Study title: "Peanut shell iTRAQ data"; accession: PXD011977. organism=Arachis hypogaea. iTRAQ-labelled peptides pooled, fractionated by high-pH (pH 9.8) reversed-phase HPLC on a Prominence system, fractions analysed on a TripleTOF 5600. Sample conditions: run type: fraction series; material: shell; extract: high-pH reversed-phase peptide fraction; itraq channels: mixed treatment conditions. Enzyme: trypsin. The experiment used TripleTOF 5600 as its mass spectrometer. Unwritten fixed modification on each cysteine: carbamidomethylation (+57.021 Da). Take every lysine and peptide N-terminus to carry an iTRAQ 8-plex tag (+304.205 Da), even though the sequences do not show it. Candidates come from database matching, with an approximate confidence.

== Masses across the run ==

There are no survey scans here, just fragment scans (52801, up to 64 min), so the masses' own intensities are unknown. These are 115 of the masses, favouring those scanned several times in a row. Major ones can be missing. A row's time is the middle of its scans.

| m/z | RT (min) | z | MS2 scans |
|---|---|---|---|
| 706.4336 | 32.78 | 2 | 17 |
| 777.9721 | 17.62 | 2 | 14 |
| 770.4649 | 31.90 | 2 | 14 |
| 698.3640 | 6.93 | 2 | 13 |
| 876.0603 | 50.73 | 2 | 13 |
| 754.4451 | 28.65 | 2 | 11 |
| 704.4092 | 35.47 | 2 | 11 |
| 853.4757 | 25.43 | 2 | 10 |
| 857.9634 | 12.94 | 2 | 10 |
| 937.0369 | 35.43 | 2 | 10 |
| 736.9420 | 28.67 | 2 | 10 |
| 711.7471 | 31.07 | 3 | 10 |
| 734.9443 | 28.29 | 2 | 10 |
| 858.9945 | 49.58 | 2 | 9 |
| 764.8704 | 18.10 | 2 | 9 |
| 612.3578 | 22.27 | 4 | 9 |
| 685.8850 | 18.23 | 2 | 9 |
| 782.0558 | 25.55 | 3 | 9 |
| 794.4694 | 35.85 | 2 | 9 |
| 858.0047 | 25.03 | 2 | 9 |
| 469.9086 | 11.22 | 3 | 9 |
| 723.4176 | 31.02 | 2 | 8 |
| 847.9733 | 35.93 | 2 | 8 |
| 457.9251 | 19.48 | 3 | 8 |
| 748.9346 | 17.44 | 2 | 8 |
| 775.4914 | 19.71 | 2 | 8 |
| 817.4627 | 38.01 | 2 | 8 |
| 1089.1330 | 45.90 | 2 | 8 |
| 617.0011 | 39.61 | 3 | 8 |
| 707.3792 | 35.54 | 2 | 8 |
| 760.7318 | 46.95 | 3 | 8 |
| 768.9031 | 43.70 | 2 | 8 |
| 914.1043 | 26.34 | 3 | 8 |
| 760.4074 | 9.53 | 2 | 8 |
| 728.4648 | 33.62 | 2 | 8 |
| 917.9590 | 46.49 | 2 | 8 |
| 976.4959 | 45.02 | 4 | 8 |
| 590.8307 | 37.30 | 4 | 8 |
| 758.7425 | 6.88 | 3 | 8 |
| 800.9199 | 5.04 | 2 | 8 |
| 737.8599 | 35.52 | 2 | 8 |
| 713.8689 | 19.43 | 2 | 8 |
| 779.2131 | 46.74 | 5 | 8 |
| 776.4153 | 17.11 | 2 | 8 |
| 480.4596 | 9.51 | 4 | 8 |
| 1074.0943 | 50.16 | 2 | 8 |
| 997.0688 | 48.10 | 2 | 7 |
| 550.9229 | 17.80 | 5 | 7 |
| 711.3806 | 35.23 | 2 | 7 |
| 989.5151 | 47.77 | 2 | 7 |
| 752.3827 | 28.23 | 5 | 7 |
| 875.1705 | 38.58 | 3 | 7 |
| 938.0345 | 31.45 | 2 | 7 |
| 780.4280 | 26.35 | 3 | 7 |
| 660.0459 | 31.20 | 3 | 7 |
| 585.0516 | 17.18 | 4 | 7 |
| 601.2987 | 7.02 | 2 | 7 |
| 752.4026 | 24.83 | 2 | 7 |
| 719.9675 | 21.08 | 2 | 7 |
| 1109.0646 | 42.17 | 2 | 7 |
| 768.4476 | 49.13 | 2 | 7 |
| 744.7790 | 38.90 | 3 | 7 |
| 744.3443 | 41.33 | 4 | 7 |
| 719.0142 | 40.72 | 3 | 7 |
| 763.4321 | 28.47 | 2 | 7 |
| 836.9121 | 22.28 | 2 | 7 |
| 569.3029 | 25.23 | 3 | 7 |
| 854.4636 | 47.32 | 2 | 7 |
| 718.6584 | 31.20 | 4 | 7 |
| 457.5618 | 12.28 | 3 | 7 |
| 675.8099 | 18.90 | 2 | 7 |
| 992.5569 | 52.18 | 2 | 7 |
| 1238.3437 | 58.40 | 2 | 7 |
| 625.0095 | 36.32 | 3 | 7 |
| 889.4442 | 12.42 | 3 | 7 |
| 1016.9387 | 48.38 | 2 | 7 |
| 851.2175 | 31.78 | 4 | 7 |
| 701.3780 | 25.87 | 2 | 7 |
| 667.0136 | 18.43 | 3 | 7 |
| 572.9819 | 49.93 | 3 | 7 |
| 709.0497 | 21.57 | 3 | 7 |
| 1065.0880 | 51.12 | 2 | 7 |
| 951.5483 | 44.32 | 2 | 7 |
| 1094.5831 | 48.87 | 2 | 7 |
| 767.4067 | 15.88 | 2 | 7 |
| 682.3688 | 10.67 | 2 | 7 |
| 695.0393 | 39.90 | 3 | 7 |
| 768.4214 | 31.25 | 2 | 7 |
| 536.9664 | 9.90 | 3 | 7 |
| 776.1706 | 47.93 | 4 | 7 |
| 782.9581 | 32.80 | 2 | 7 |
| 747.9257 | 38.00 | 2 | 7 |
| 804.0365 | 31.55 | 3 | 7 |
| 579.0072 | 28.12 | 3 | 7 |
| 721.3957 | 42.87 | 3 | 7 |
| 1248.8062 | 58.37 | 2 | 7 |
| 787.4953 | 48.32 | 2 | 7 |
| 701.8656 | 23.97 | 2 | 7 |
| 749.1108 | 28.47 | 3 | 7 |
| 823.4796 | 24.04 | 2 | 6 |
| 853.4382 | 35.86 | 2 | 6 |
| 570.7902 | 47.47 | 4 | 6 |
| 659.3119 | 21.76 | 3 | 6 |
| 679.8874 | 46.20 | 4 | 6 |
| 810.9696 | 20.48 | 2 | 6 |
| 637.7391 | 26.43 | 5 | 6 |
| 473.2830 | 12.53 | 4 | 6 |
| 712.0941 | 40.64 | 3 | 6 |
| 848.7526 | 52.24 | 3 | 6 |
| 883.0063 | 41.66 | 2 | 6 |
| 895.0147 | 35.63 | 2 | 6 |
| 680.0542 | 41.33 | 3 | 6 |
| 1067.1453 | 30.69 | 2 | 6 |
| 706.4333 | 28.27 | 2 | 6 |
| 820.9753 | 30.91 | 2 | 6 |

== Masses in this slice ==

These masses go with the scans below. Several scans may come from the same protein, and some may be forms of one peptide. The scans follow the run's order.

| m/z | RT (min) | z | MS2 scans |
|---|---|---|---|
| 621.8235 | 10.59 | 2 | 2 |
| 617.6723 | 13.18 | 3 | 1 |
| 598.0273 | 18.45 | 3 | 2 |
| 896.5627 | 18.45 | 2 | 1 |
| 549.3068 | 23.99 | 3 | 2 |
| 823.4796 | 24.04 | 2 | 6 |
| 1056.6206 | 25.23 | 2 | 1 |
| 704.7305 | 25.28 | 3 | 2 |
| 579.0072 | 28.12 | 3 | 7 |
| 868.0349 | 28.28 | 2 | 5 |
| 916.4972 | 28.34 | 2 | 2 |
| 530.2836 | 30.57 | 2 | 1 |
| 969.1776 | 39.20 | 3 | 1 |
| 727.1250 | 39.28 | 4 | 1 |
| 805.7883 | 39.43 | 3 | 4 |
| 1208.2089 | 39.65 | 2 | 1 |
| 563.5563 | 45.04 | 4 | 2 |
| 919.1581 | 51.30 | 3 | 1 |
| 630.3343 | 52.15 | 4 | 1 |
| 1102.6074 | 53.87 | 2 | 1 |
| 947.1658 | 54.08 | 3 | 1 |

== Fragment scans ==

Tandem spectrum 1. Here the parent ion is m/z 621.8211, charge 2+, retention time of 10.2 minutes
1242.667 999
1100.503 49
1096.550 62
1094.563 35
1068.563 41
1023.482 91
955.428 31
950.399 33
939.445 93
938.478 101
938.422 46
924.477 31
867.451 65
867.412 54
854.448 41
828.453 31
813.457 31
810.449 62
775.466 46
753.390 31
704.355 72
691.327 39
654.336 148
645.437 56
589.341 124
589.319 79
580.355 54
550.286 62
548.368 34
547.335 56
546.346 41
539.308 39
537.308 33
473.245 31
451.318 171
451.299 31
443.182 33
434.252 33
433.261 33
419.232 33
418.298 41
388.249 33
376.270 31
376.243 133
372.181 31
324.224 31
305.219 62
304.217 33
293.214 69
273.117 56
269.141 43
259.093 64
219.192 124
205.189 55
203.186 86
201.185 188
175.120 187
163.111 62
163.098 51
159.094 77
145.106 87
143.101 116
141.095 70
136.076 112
Peptide: AYDVTVDR
Confidence: confident, 98%
Close rivals: none
Assignments:
  175.12 y1
  654.34 b3
  376.24 b1
  589.34 y5
  136.08 Y immonium
  704.36 y6
  273.12 y2-NH3
  867.41 y7
  854.45 b5
  1068.56 b7
  539.31 b2
  372.18 y3-NH3
  753.39 b4

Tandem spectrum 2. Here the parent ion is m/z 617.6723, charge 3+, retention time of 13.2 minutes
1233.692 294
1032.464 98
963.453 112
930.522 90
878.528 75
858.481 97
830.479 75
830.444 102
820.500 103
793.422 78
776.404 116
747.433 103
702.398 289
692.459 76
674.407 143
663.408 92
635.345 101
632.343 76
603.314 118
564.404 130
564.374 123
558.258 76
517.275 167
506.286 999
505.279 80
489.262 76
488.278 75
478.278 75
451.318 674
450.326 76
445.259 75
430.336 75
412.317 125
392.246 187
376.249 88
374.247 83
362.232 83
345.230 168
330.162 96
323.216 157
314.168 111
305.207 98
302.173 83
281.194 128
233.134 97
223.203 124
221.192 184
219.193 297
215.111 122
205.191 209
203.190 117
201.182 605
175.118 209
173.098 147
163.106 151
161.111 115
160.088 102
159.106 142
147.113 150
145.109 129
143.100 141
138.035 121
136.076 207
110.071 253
Peptide: SNPVQAEEQLK
Confidence: confident, 99%
Close rivals: none
Assignments:
  506.29 b2
  451.32 y1
  702.40 b4
  392.25 b1
  564.40 y2
  489.26 b2-NH3
  692.46 y3
  488.28 b2-H2O
  830.48 b5

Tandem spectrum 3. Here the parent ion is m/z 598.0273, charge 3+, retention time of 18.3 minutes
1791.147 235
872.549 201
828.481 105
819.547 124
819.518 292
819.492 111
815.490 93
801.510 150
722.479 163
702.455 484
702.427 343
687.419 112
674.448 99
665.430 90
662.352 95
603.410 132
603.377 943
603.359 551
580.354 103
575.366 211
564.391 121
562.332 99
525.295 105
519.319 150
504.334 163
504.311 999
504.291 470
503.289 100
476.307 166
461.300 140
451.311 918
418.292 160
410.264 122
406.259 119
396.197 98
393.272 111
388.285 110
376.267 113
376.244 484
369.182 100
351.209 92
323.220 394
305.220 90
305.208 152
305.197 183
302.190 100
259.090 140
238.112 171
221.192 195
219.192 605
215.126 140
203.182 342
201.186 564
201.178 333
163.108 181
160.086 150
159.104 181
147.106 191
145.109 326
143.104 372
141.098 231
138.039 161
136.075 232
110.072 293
Peptide: AQVVIGTPGTIK
Confidence: confident, 99%
Close rivals: none
Assignments:
  504.31 b2
  603.38 b3
  451.31 y1
  376.24 b1
  702.46 b4
  819.52 y5
  872.55 b6
  476.31 a2
  722.48 y4
  801.51 y5-H2O
  410.26 y5^2+
  564.39 y2
  674.45 a4

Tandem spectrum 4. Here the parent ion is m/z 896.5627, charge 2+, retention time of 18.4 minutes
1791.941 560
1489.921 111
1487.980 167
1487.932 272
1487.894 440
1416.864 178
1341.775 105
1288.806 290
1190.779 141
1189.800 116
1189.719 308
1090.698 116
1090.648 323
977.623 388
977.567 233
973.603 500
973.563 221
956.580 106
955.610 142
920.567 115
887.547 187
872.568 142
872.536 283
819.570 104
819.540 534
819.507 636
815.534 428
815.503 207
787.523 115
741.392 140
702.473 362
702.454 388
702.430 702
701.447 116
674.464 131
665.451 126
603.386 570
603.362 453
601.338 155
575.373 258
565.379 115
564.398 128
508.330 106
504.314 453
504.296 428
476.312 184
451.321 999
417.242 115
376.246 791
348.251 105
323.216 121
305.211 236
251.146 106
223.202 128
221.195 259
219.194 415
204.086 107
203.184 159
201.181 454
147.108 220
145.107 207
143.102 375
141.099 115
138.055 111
The same neutral mass as scan 3, in a different charge state and at about the same time. Recurring here: that scan's b1, b2, b3, b4, b6, y1 and y2.
Peptide: AQVVIGTPGTIK
Confidence: confident, 99%
Close rivals: none
Assignments:
  451.32 y1
  376.25 b1
  603.39 b3
  819.54 y5
  973.60 b7
  504.31 b2
  815.53 b5
  702.45 b4
  1288.81 y10
  872.54 b6
  575.37 a3
  305.21 tag ion
  887.55 precursor-H2O^2+
  476.31 a2
  1416.86 y11
  955.61 b7-H2O
  564.40 y2
  665.45 y3
  1090.70 y8
  920.57 y6
  956.58 b7-NH3
  348.25 a1

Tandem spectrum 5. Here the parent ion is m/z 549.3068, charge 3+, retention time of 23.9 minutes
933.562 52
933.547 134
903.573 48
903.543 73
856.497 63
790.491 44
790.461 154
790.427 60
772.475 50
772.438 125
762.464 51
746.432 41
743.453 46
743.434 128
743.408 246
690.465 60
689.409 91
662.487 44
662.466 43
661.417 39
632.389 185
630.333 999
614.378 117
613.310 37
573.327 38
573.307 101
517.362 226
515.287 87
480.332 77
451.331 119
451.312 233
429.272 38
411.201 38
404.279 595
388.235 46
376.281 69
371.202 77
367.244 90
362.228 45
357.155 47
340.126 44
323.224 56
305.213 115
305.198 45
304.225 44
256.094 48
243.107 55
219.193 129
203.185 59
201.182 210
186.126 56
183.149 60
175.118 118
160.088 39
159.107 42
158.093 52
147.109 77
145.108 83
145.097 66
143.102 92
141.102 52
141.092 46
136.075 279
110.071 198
Peptide: VLNGSQLGGQNVR
Confidence: confident, 99%
Close rivals: none
Assignments:
  630.33 y6
  404.28 b1
  743.41 y7
  517.36 b2
  175.12 y1
  614.38 b3-NH3
  305.21 tag ion
  573.31 y5
  371.20 y3-NH3
  376.28 a1
  243.11 internal-GGQ
  158.09 y1-NH3
  388.24 y3
  613.31 y6-NH3

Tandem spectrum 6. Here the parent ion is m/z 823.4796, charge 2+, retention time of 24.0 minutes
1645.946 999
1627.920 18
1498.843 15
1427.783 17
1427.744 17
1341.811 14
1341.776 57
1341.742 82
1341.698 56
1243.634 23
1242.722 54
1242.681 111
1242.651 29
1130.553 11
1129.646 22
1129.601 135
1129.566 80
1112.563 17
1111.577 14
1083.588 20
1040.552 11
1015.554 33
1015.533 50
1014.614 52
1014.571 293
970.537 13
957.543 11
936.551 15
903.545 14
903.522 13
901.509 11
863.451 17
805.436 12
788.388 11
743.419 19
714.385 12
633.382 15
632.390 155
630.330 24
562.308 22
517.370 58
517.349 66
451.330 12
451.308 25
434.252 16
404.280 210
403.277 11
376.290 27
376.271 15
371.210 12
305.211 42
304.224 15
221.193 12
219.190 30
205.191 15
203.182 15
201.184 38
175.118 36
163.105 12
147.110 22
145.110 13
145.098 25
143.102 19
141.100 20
The same neutral mass as scan 5, in a different charge state and at about the same time. The peaks in common include that scan's b1, b2, y1, y6 and y7.
Peptide: VLNGSQLGGQNVR
Confidence: confident, 99%
Close rivals: none
Assignments:
  404.28 b1
  1129.57 y11
  517.37 b2
  1015.53 y10
  305.21 tag ion
  175.12 y1
  1242.65 y12
  376.29 a1
  630.33 y6
  743.42 y7
  1112.56 y11-NH3
  1111.58 y11-H2O
  903.52 b6
  371.21 y3-NH3

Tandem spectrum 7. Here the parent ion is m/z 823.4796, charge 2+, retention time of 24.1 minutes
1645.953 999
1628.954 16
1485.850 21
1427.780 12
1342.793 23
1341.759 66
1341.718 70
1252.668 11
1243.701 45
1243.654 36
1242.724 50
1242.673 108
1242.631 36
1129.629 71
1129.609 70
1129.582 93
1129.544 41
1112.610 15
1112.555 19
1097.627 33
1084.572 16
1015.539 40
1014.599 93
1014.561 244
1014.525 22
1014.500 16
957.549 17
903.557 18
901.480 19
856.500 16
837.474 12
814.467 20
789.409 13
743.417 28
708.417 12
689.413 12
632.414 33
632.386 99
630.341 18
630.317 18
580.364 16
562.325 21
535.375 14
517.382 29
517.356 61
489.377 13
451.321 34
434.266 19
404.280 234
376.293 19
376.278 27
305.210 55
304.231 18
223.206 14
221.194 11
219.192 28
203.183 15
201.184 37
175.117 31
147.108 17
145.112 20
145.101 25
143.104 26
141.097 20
The same precursor as scan 6 and at about the same time. Shared peaks include that scan's b1, y1, y6, y7, y10, y11 and y12.
Peptide: VLNGSQLGGQNVR
Confidence: confident, 99%
Close rivals: none
Assignments:
  404.28 b1
  1242.67 y12
  1129.58 y11
  517.36 b2
  1015.54 y10
  175.12 y1
  743.42 y7
  814.47 precursor-H2O^2+
  376.29 a1
  1112.56 y11-NH3
  630.34 y6
  489.38 a2

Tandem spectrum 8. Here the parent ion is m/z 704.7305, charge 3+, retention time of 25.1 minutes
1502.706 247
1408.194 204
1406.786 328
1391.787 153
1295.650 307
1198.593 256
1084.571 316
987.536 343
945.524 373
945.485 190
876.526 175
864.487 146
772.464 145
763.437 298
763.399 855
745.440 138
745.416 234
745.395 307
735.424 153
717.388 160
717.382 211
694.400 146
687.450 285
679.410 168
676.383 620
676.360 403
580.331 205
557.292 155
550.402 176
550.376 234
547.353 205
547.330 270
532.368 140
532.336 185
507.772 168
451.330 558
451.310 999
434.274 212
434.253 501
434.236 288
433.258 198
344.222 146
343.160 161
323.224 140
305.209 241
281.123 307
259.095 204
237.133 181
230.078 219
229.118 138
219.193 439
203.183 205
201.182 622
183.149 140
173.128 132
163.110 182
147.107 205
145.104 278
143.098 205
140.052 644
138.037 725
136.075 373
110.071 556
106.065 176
Peptide: QVFGQYGELVHVK
Confidence: confident, 99%
Close rivals: none
Assignments:
  451.31 y1
  110.07 H immonium
  136.08 Y immonium
  1084.57 b7
  687.45 y3
  305.21 tag ion
  550.38 y2
  532.34 b2
  679.41 b3
  864.49 b5
  344.22 y3^2+

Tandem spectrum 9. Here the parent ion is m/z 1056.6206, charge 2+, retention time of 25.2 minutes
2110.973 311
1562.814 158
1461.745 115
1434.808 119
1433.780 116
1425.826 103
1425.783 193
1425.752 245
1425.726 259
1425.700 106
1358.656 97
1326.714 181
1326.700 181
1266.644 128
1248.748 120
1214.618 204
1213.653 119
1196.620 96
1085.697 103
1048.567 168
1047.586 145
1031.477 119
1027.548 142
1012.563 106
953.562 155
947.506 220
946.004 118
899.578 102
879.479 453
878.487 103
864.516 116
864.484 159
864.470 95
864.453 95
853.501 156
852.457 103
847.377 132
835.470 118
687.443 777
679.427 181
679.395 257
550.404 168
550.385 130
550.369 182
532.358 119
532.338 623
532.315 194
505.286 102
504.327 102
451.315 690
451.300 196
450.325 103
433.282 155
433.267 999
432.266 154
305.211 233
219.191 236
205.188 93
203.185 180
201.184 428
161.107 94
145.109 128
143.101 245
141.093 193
Same neutral mass as scan 8, in a different charge state and at about the same time. Shared peaks include that scan's b2, b3, b5, y1, y2 and y3.
Peptide: QVFGQYGELVHVK
Confidence: confident, 99%
Close rivals: none
Assignments:
  433.27 b1
  687.44 y3
  451.32 y1
  532.34 b2
  679.40 b3
  305.21 tag ion
  1425.78 b10
  1326.70 b9
  864.48 b5
  1562.81 b11
  1047.59 precursor-H2O^2+
  1027.55 b6
  550.39 y2
  1248.75 y8
  1433.78 y10

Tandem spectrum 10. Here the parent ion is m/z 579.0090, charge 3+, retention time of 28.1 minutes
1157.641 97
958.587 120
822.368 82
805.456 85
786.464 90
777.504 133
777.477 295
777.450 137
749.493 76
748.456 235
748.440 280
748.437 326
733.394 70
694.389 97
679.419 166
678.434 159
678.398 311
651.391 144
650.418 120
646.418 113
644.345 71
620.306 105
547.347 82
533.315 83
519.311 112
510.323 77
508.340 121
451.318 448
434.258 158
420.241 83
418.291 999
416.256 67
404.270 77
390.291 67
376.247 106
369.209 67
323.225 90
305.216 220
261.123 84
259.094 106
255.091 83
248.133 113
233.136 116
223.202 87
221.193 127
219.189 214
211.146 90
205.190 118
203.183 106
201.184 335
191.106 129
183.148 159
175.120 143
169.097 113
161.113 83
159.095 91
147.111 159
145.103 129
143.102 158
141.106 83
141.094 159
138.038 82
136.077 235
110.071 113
Peptide: LPYVPLPAEK
Confidence: confident, 98%
Close rivals: none
Assignments:
  418.29 b1
  451.32 y1
  777.48 b4
  136.08 Y immonium
  748.46 y4
  651.39 y3
  650.42 a3
  958.59 y6

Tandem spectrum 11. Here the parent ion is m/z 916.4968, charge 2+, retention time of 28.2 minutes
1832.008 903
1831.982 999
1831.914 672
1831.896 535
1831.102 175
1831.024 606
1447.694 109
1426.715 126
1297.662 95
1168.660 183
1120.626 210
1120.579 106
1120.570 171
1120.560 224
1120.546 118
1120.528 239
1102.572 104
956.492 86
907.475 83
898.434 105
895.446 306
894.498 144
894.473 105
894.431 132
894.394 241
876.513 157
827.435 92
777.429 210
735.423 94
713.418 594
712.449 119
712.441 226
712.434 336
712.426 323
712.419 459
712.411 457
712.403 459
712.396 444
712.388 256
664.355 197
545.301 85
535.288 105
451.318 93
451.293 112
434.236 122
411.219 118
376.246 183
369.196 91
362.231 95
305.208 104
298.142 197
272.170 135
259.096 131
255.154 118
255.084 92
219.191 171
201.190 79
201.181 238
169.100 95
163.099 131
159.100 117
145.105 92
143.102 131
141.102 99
Peptide: TEEIVEDPMVIPR
Confidence: fairly confident, 90%
Close rivals: none
Assignments:
  1831.98 precursor
  712.42 y6
  777.43 b4
  664.36 b3
  1168.66 y10
  1120.57 b7
  876.51 b5
  272.17 y2
  1426.72 y12
  1102.57 b7-H2O
  1297.66 y11
  827.44 y7
  956.49 y8
  907.48 precursor-H2O^2+

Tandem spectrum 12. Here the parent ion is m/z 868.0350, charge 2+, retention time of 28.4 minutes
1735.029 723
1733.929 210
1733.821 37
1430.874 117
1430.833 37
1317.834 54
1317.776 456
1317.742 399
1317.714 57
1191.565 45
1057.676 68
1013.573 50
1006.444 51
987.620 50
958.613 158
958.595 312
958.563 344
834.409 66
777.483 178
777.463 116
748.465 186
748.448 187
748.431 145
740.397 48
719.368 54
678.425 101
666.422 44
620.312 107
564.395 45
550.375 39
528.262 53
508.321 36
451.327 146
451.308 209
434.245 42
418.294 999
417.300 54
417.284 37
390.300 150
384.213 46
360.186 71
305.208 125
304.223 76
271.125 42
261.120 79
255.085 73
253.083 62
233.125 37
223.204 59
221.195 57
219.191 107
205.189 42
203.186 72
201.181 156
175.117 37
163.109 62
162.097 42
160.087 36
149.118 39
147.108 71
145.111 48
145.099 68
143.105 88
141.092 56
Same neutral mass as scan 10, in a different charge state and at about the same time. Recurring here: scan 10's b1, b4, y4 and y6.
Peptide: LPYVPLPAEK
Confidence: fairly confident, 90%
Close rivals: none
Assignments:
  418.29 b1
  1317.78 y9
  958.60 y6
  748.45 y4
  777.48 b4
  390.30 a1
  678.43 b3
  1057.68 y7
  987.62 b6

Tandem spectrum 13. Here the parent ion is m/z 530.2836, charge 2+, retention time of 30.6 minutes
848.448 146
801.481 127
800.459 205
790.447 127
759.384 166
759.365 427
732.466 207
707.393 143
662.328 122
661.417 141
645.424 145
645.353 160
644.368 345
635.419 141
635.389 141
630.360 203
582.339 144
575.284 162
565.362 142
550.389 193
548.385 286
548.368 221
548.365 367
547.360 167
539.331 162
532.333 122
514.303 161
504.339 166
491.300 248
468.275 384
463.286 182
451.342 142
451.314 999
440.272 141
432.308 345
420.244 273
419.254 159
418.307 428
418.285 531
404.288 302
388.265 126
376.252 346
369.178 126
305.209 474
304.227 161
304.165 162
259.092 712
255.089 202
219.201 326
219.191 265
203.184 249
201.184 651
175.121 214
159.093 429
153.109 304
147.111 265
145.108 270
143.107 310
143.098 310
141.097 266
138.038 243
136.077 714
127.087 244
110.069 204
Peptide: no confident match

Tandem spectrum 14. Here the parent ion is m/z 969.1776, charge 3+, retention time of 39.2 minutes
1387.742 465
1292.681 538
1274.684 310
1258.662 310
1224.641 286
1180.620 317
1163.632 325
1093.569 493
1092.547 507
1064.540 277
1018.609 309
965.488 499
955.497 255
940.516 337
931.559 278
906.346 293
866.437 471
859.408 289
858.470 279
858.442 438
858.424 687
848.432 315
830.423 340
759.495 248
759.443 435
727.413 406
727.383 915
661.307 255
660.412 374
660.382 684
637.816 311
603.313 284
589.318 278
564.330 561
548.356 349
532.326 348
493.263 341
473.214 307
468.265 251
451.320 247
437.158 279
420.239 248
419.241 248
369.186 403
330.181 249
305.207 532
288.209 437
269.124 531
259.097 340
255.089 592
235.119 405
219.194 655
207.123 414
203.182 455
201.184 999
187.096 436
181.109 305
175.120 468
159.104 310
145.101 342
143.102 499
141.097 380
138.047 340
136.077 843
Peptide: STAYMPHLSLIYGDLTEEEK
Confidence: fairly confident, 90%
Close rivals: none
Assignments:
  727.38 b4
  136.08 Y immonium
  564.33 b3
  1292.68 b9
  1092.55 b7
  1387.74 b10-H2O
  858.44 b5
  637.82 b9-H2O^2+
  1224.64 y8
  603.31 b8^2+
  955.50 b6
  451.32 y1

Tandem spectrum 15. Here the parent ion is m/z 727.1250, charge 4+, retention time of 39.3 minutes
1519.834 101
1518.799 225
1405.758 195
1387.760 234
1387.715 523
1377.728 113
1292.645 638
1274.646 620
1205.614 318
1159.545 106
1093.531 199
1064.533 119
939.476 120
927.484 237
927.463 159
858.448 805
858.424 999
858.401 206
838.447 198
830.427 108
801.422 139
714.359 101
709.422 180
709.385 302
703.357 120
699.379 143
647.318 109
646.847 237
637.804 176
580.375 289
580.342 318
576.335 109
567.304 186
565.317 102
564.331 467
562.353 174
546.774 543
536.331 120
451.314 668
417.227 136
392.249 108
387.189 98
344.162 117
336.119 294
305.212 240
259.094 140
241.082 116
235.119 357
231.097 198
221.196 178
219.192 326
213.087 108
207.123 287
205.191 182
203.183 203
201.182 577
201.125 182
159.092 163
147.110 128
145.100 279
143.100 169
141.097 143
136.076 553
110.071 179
The same neutral mass as scan 14, in a different charge state and at about the same time. Recurring here: that scan's b3, b5 and y1.
Peptide: STAYMPHLSLIYGDLTEEEK
Confidence: confident, 99%
Close rivals: none
Assignments:
  858.42 b5
  451.31 y1
  1292.65 b9
  1274.65 b9-H2O
  136.08 Y immonium
  546.77 b7^2+
  1387.72 y9
  564.33 b3
  235.12 internal-PH
  1205.61 b8
  709.39 b4-H2O
  336.12 internal-YGD
  207.12 internal-PH-CO
  305.21 tag ion
  927.48 b14^2+
  1518.80 b11
  838.45 y4
  231.10 internal-TE
  1405.76 b10
  201.13 internal-LS
  110.07 H immonium
  562.35 y2-H2O
  259.09 internal-EE
  536.33 a3
  939.48 y5
  241.08 internal-EE-H2O
  392.25 b1
  213.09 internal-TE-H2O
  387.19 internal-GDLT

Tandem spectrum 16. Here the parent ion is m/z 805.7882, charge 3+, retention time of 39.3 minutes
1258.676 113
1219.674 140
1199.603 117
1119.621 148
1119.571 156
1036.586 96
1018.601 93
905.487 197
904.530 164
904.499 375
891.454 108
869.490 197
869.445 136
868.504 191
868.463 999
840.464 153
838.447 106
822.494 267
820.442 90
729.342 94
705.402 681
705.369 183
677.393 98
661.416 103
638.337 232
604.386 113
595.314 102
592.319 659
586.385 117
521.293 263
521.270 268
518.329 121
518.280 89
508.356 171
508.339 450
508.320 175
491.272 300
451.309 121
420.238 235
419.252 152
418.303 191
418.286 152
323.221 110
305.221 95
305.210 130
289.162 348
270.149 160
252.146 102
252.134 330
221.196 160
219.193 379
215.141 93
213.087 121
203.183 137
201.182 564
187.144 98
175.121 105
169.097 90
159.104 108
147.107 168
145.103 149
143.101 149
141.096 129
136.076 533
Peptide: TDAIYPATLETISNIGK
Confidence: fairly confident, 90%
Close rivals: none
Assignments:
  868.46 b5
  705.40 b4
  592.32 b3
  136.08 Y immonium
  508.34 y2
  822.49 y5
  1119.57 b8-H2O
  840.46 a5
  305.21 tag ion
  451.31 y1
  604.39 y3-NH3
  1018.60 y7-H2O

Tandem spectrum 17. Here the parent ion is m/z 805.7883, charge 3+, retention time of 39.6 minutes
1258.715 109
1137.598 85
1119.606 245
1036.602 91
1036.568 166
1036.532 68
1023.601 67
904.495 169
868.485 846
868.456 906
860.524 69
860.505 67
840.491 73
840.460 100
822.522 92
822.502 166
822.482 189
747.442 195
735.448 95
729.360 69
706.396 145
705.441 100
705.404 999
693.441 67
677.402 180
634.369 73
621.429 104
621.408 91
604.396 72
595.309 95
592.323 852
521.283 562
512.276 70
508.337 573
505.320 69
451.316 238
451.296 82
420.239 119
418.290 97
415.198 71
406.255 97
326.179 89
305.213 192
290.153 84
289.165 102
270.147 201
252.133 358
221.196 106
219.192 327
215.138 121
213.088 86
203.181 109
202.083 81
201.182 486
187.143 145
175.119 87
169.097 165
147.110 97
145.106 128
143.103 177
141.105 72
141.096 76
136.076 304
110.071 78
The same precursor as scan 16 and at about the same time. The peaks in common include that scan's b3, b4, y1, y2 and y5.
Peptide: TDAIYPATLETISNIGK
Confidence: confident, 99%
Close rivals: none
Assignments:
  705.40 b4
  592.32 b3
  868.49 b5
  508.34 y2
  521.28 b2
  136.08 Y immonium
  1119.61 b8-H2O
  451.32 y1
  305.21 tag ion
  1036.57 b7
  822.50 y5
  169.10 internal-PA
  187.14 internal-TL-CO
  215.14 internal-TL
  621.43 y3
  406.26 b1
  735.45 y4
  1137.60 b8
  202.08 internal-SN
  604.40 y3-NH3

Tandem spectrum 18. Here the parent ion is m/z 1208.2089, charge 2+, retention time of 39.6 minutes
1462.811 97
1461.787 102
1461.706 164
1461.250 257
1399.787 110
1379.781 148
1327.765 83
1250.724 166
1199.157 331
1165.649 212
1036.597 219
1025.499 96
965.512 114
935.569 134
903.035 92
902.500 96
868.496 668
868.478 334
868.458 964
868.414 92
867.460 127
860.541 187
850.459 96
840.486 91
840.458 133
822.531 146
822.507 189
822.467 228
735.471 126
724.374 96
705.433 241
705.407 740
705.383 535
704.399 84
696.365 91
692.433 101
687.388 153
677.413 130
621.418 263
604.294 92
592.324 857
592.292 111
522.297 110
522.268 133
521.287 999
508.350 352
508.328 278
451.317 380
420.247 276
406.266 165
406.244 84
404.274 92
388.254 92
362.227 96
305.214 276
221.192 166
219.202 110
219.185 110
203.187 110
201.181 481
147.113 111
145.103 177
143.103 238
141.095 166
Same neutral mass as scan 17, at another charge and at about the same time. The peaks in common include scan 17's b1, b2, b3, b4, b5, y1, y3 and y5.
Peptide: TDAIYPATLETISNIGK
Confidence: confident, 99%
Close rivals: none
Assignments:
  521.29 b2
  592.32 b3
  705.41 b4
  451.32 y1
  868.48 b5
  1199.16 precursor-H2O^2+
  305.21 tag ion
  621.42 y3
  822.51 y5
  406.27 b1
  687.39 b4-H2O
  1379.78 y10
  935.57 y6
  677.41 a4
  735.47 y4
  965.51 b6
  850.46 b5-H2O

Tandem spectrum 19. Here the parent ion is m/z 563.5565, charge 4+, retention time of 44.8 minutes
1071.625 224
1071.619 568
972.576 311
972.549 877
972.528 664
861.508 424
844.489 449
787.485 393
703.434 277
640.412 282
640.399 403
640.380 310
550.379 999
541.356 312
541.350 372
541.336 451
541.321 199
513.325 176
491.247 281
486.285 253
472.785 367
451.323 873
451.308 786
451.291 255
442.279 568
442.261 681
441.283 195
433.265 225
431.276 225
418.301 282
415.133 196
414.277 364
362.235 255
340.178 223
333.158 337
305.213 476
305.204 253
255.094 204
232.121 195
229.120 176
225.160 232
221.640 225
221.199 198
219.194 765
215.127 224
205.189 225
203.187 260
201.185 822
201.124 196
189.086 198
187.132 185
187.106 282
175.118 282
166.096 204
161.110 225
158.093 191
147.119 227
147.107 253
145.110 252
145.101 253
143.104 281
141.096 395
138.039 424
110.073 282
Peptide: not identified

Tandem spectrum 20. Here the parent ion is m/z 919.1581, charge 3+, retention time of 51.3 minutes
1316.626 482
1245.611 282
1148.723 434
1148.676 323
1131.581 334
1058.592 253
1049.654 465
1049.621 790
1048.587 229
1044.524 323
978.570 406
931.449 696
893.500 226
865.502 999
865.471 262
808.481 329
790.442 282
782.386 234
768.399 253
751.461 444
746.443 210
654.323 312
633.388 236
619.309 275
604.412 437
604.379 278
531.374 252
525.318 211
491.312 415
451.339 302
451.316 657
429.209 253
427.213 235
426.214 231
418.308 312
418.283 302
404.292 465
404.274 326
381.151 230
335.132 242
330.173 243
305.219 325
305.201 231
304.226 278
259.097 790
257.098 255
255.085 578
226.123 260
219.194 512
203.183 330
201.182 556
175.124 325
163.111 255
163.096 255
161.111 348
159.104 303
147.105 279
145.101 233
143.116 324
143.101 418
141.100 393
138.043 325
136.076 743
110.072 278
Peptide: VSIFGGLAVYGAANSLYNVEGGHR
Confidence: confident, 99%
Close rivals: none
Assignments:
  865.50 b6
  1049.62 b8
  136.08 Y immonium
  931.45 y8
  1316.63 y12
  751.46 b4
  491.31 b2
  978.57 b7
  808.48 b5
  404.27 b1
  1044.52 y9
  1148.68 b9
  654.32 y6
  1245.61 y11
  110.07 H immonium
  426.21 y4
  381.15 internal-EGGH

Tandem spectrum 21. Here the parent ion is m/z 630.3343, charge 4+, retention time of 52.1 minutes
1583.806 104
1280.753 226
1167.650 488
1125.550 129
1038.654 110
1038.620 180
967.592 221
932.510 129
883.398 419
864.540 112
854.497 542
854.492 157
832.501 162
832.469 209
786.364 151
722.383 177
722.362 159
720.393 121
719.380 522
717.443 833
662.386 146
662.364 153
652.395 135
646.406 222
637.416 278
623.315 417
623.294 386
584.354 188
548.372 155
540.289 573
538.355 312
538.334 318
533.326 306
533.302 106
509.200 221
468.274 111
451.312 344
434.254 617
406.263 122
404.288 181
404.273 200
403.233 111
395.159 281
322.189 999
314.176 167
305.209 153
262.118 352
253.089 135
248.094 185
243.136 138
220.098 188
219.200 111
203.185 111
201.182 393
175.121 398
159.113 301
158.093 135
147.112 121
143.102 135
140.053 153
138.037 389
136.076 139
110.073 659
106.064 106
Peptide: VEIAHIAELIELPMDHVER
Confidence: confident, 99%
Close rivals: none
Assignments:
  322.19 internal-IAH
  717.44 b4
  110.07 H immonium
  540.29 y4
  854.50 b5
  1167.65 b8
  883.40 y7
  175.12 y1
  533.33 b2
  1280.75 b9
  646.41 b3
  967.59 b6
  404.29 b1
  1038.62 b7
  786.36 y6
  158.09 y1-NH3
  1125.55 y9
  403.23 y3

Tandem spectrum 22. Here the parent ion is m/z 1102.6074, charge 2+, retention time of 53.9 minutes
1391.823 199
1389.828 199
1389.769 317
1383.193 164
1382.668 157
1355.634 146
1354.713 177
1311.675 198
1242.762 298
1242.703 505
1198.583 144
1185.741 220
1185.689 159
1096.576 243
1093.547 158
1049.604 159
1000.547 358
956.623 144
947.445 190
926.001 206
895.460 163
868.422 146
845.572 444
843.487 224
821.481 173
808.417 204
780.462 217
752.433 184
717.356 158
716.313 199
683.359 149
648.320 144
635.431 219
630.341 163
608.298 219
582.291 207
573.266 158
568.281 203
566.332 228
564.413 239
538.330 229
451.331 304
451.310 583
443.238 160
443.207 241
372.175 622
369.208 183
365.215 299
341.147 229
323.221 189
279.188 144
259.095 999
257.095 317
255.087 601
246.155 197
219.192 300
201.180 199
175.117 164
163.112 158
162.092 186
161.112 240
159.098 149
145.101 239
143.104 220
Peptide: MGDSLFGEGLTLLDK
Confidence: fairly confident, 90%
Close rivals: none
Assignments:
  451.31 y1
  608.30 b3
  808.42 b5
  1311.68 b10
  1198.58 b9

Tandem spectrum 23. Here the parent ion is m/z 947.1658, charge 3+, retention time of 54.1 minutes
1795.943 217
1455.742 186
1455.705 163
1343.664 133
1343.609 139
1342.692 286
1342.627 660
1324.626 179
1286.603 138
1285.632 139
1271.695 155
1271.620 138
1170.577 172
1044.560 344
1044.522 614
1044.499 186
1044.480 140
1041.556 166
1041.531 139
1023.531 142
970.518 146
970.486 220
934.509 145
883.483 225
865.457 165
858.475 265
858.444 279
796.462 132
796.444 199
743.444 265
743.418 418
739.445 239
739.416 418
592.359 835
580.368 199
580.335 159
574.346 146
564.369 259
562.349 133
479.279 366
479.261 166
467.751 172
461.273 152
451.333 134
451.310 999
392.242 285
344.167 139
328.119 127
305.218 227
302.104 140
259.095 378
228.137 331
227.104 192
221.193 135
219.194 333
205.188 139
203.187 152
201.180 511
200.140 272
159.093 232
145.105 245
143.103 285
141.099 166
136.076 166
Peptide: SSIFGSSAEDGLLNIWDYEK
Confidence: confident, 99%
Close rivals: none
Assignments:
  451.31 y1
  592.36 b3
  1342.63 b11
  1044.52 y5
  739.42 b4
  743.42 y3
  479.28 b2
  392.24 b1
  858.44 y4
  564.37 a3
  159.09 W immonium
  883.48 b6
  970.49 y14-NH3^2+
  1795.94 b15
  580.37 y2
  796.44 b5
  1455.74 b12
  1324.63 b11-H2O
  1170.58 b9
  136.08 Y immonium
  1041.56 b8
  865.46 b6-H2O
  461.27 b2-H2O
  574.35 b3-H2O
  970.52 b7
  1023.53 b8-H2O
  1285.63 b10
  562.35 y2-H2O

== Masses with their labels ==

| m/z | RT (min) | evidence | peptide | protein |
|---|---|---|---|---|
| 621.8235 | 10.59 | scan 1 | AYDVTVDR | Cyclic phosphodiesterase (A0A444ZRF3) |
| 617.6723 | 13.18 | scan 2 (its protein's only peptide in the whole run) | SNPVQAEEQLK | MBD domain-containing protein (A0A445CIM7) (rests on one peptide) |
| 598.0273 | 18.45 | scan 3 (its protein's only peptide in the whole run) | AQVVIGTPGTIK | RNA helicase (A0A445E6Z9) (rests on one peptide) |
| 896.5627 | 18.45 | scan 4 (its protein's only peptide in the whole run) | AQVVIGTPGTIK | RNA helicase (A0A445E6Z9) (rests on one peptide) |
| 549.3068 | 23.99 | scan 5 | VLNGSQLGGQNVR | RRM domain-containing protein (A0A444ZCM0) |
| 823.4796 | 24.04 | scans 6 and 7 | VLNGSQLGGQNVR | RRM domain-containing protein (A0A444ZCM0) |
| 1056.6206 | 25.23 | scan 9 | QVFGQYGELVHVK | RRM domain-containing protein (A0A444ZCM0) |
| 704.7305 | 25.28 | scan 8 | QVFGQYGELVHVK | RRM domain-containing protein (A0A444ZCM0) |
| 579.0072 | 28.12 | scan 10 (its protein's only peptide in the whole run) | LPYVPLPAEK | 4-hydroxy-tetrahydrodipicolinate synthase (A0A444XWV8) (rests on one peptide) |
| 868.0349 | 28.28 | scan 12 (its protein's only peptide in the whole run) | LPYVPLPAEK | 4-hydroxy-tetrahydrodipicolinate synthase (A0A444XWV8) (rests on one peptide) |
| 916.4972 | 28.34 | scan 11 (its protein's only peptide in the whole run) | TEEIVEDPMVIPR | anthranilate synthase (A0A444XUC6) (rests on one peptide) |
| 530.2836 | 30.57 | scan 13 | not assigned | - |
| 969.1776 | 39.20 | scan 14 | STAYMPHLSLIYGDLTEEEK | Cyclic phosphodiesterase (A0A444ZRF3) |
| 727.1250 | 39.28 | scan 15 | STAYMPHLSLIYGDLTEEEK | Cyclic phosphodiesterase (A0A444ZRF3) |
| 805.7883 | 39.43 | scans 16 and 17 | TDAIYPATLETISNIGK | PCI domain-containing protein (A0A445B439) |
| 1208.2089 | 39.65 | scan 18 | TDAIYPATLETISNIGK | PCI domain-containing protein (A0A445B439) |
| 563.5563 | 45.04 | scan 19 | not assigned | - |
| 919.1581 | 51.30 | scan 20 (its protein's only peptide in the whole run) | VSIFGGLAVYGAANSLYNVEGGHR | Prohibitin (A0A445A755) (rests on one peptide) |
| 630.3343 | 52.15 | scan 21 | VEIAHIAELIELPMDHVER | PCI domain-containing protein (A0A445B439) |
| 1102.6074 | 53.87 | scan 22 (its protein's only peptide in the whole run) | MGDSLFGEGLTLLDK | non-specific serine/threonine protein kinase (A0A444YXC0) (rests on one peptide) |
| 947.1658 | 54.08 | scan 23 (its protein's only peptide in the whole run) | SSIFGSSAEDGLLNIWDYEK | Histone-binding protein RBBP4-like N-terminal domain-containing protein (A0A445EPA4) (rests on one peptide) |

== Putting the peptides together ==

- Scans 1, 14 and 15: 2 peptides of Cyclic phosphodiesterase (Ahy_B03g061660, A0A444ZRF3). These scans cover residues 67-74 and 111-130 of its 180 residues.
- Scans 5, 6, 7, 8 and 9: 2 peptides of RRM domain-containing protein (Ahy_B04g069425, A0A444ZCM0). These scans cover residues 315-327 and 351-363 of its 437 residues.
- Scans 16, 17, 18 and 21: 2 peptides of PCI domain-containing protein (Ahy_A10g048042, A0A445B439). These scans cover residues 418-436 and 466-482 of its 496 residues.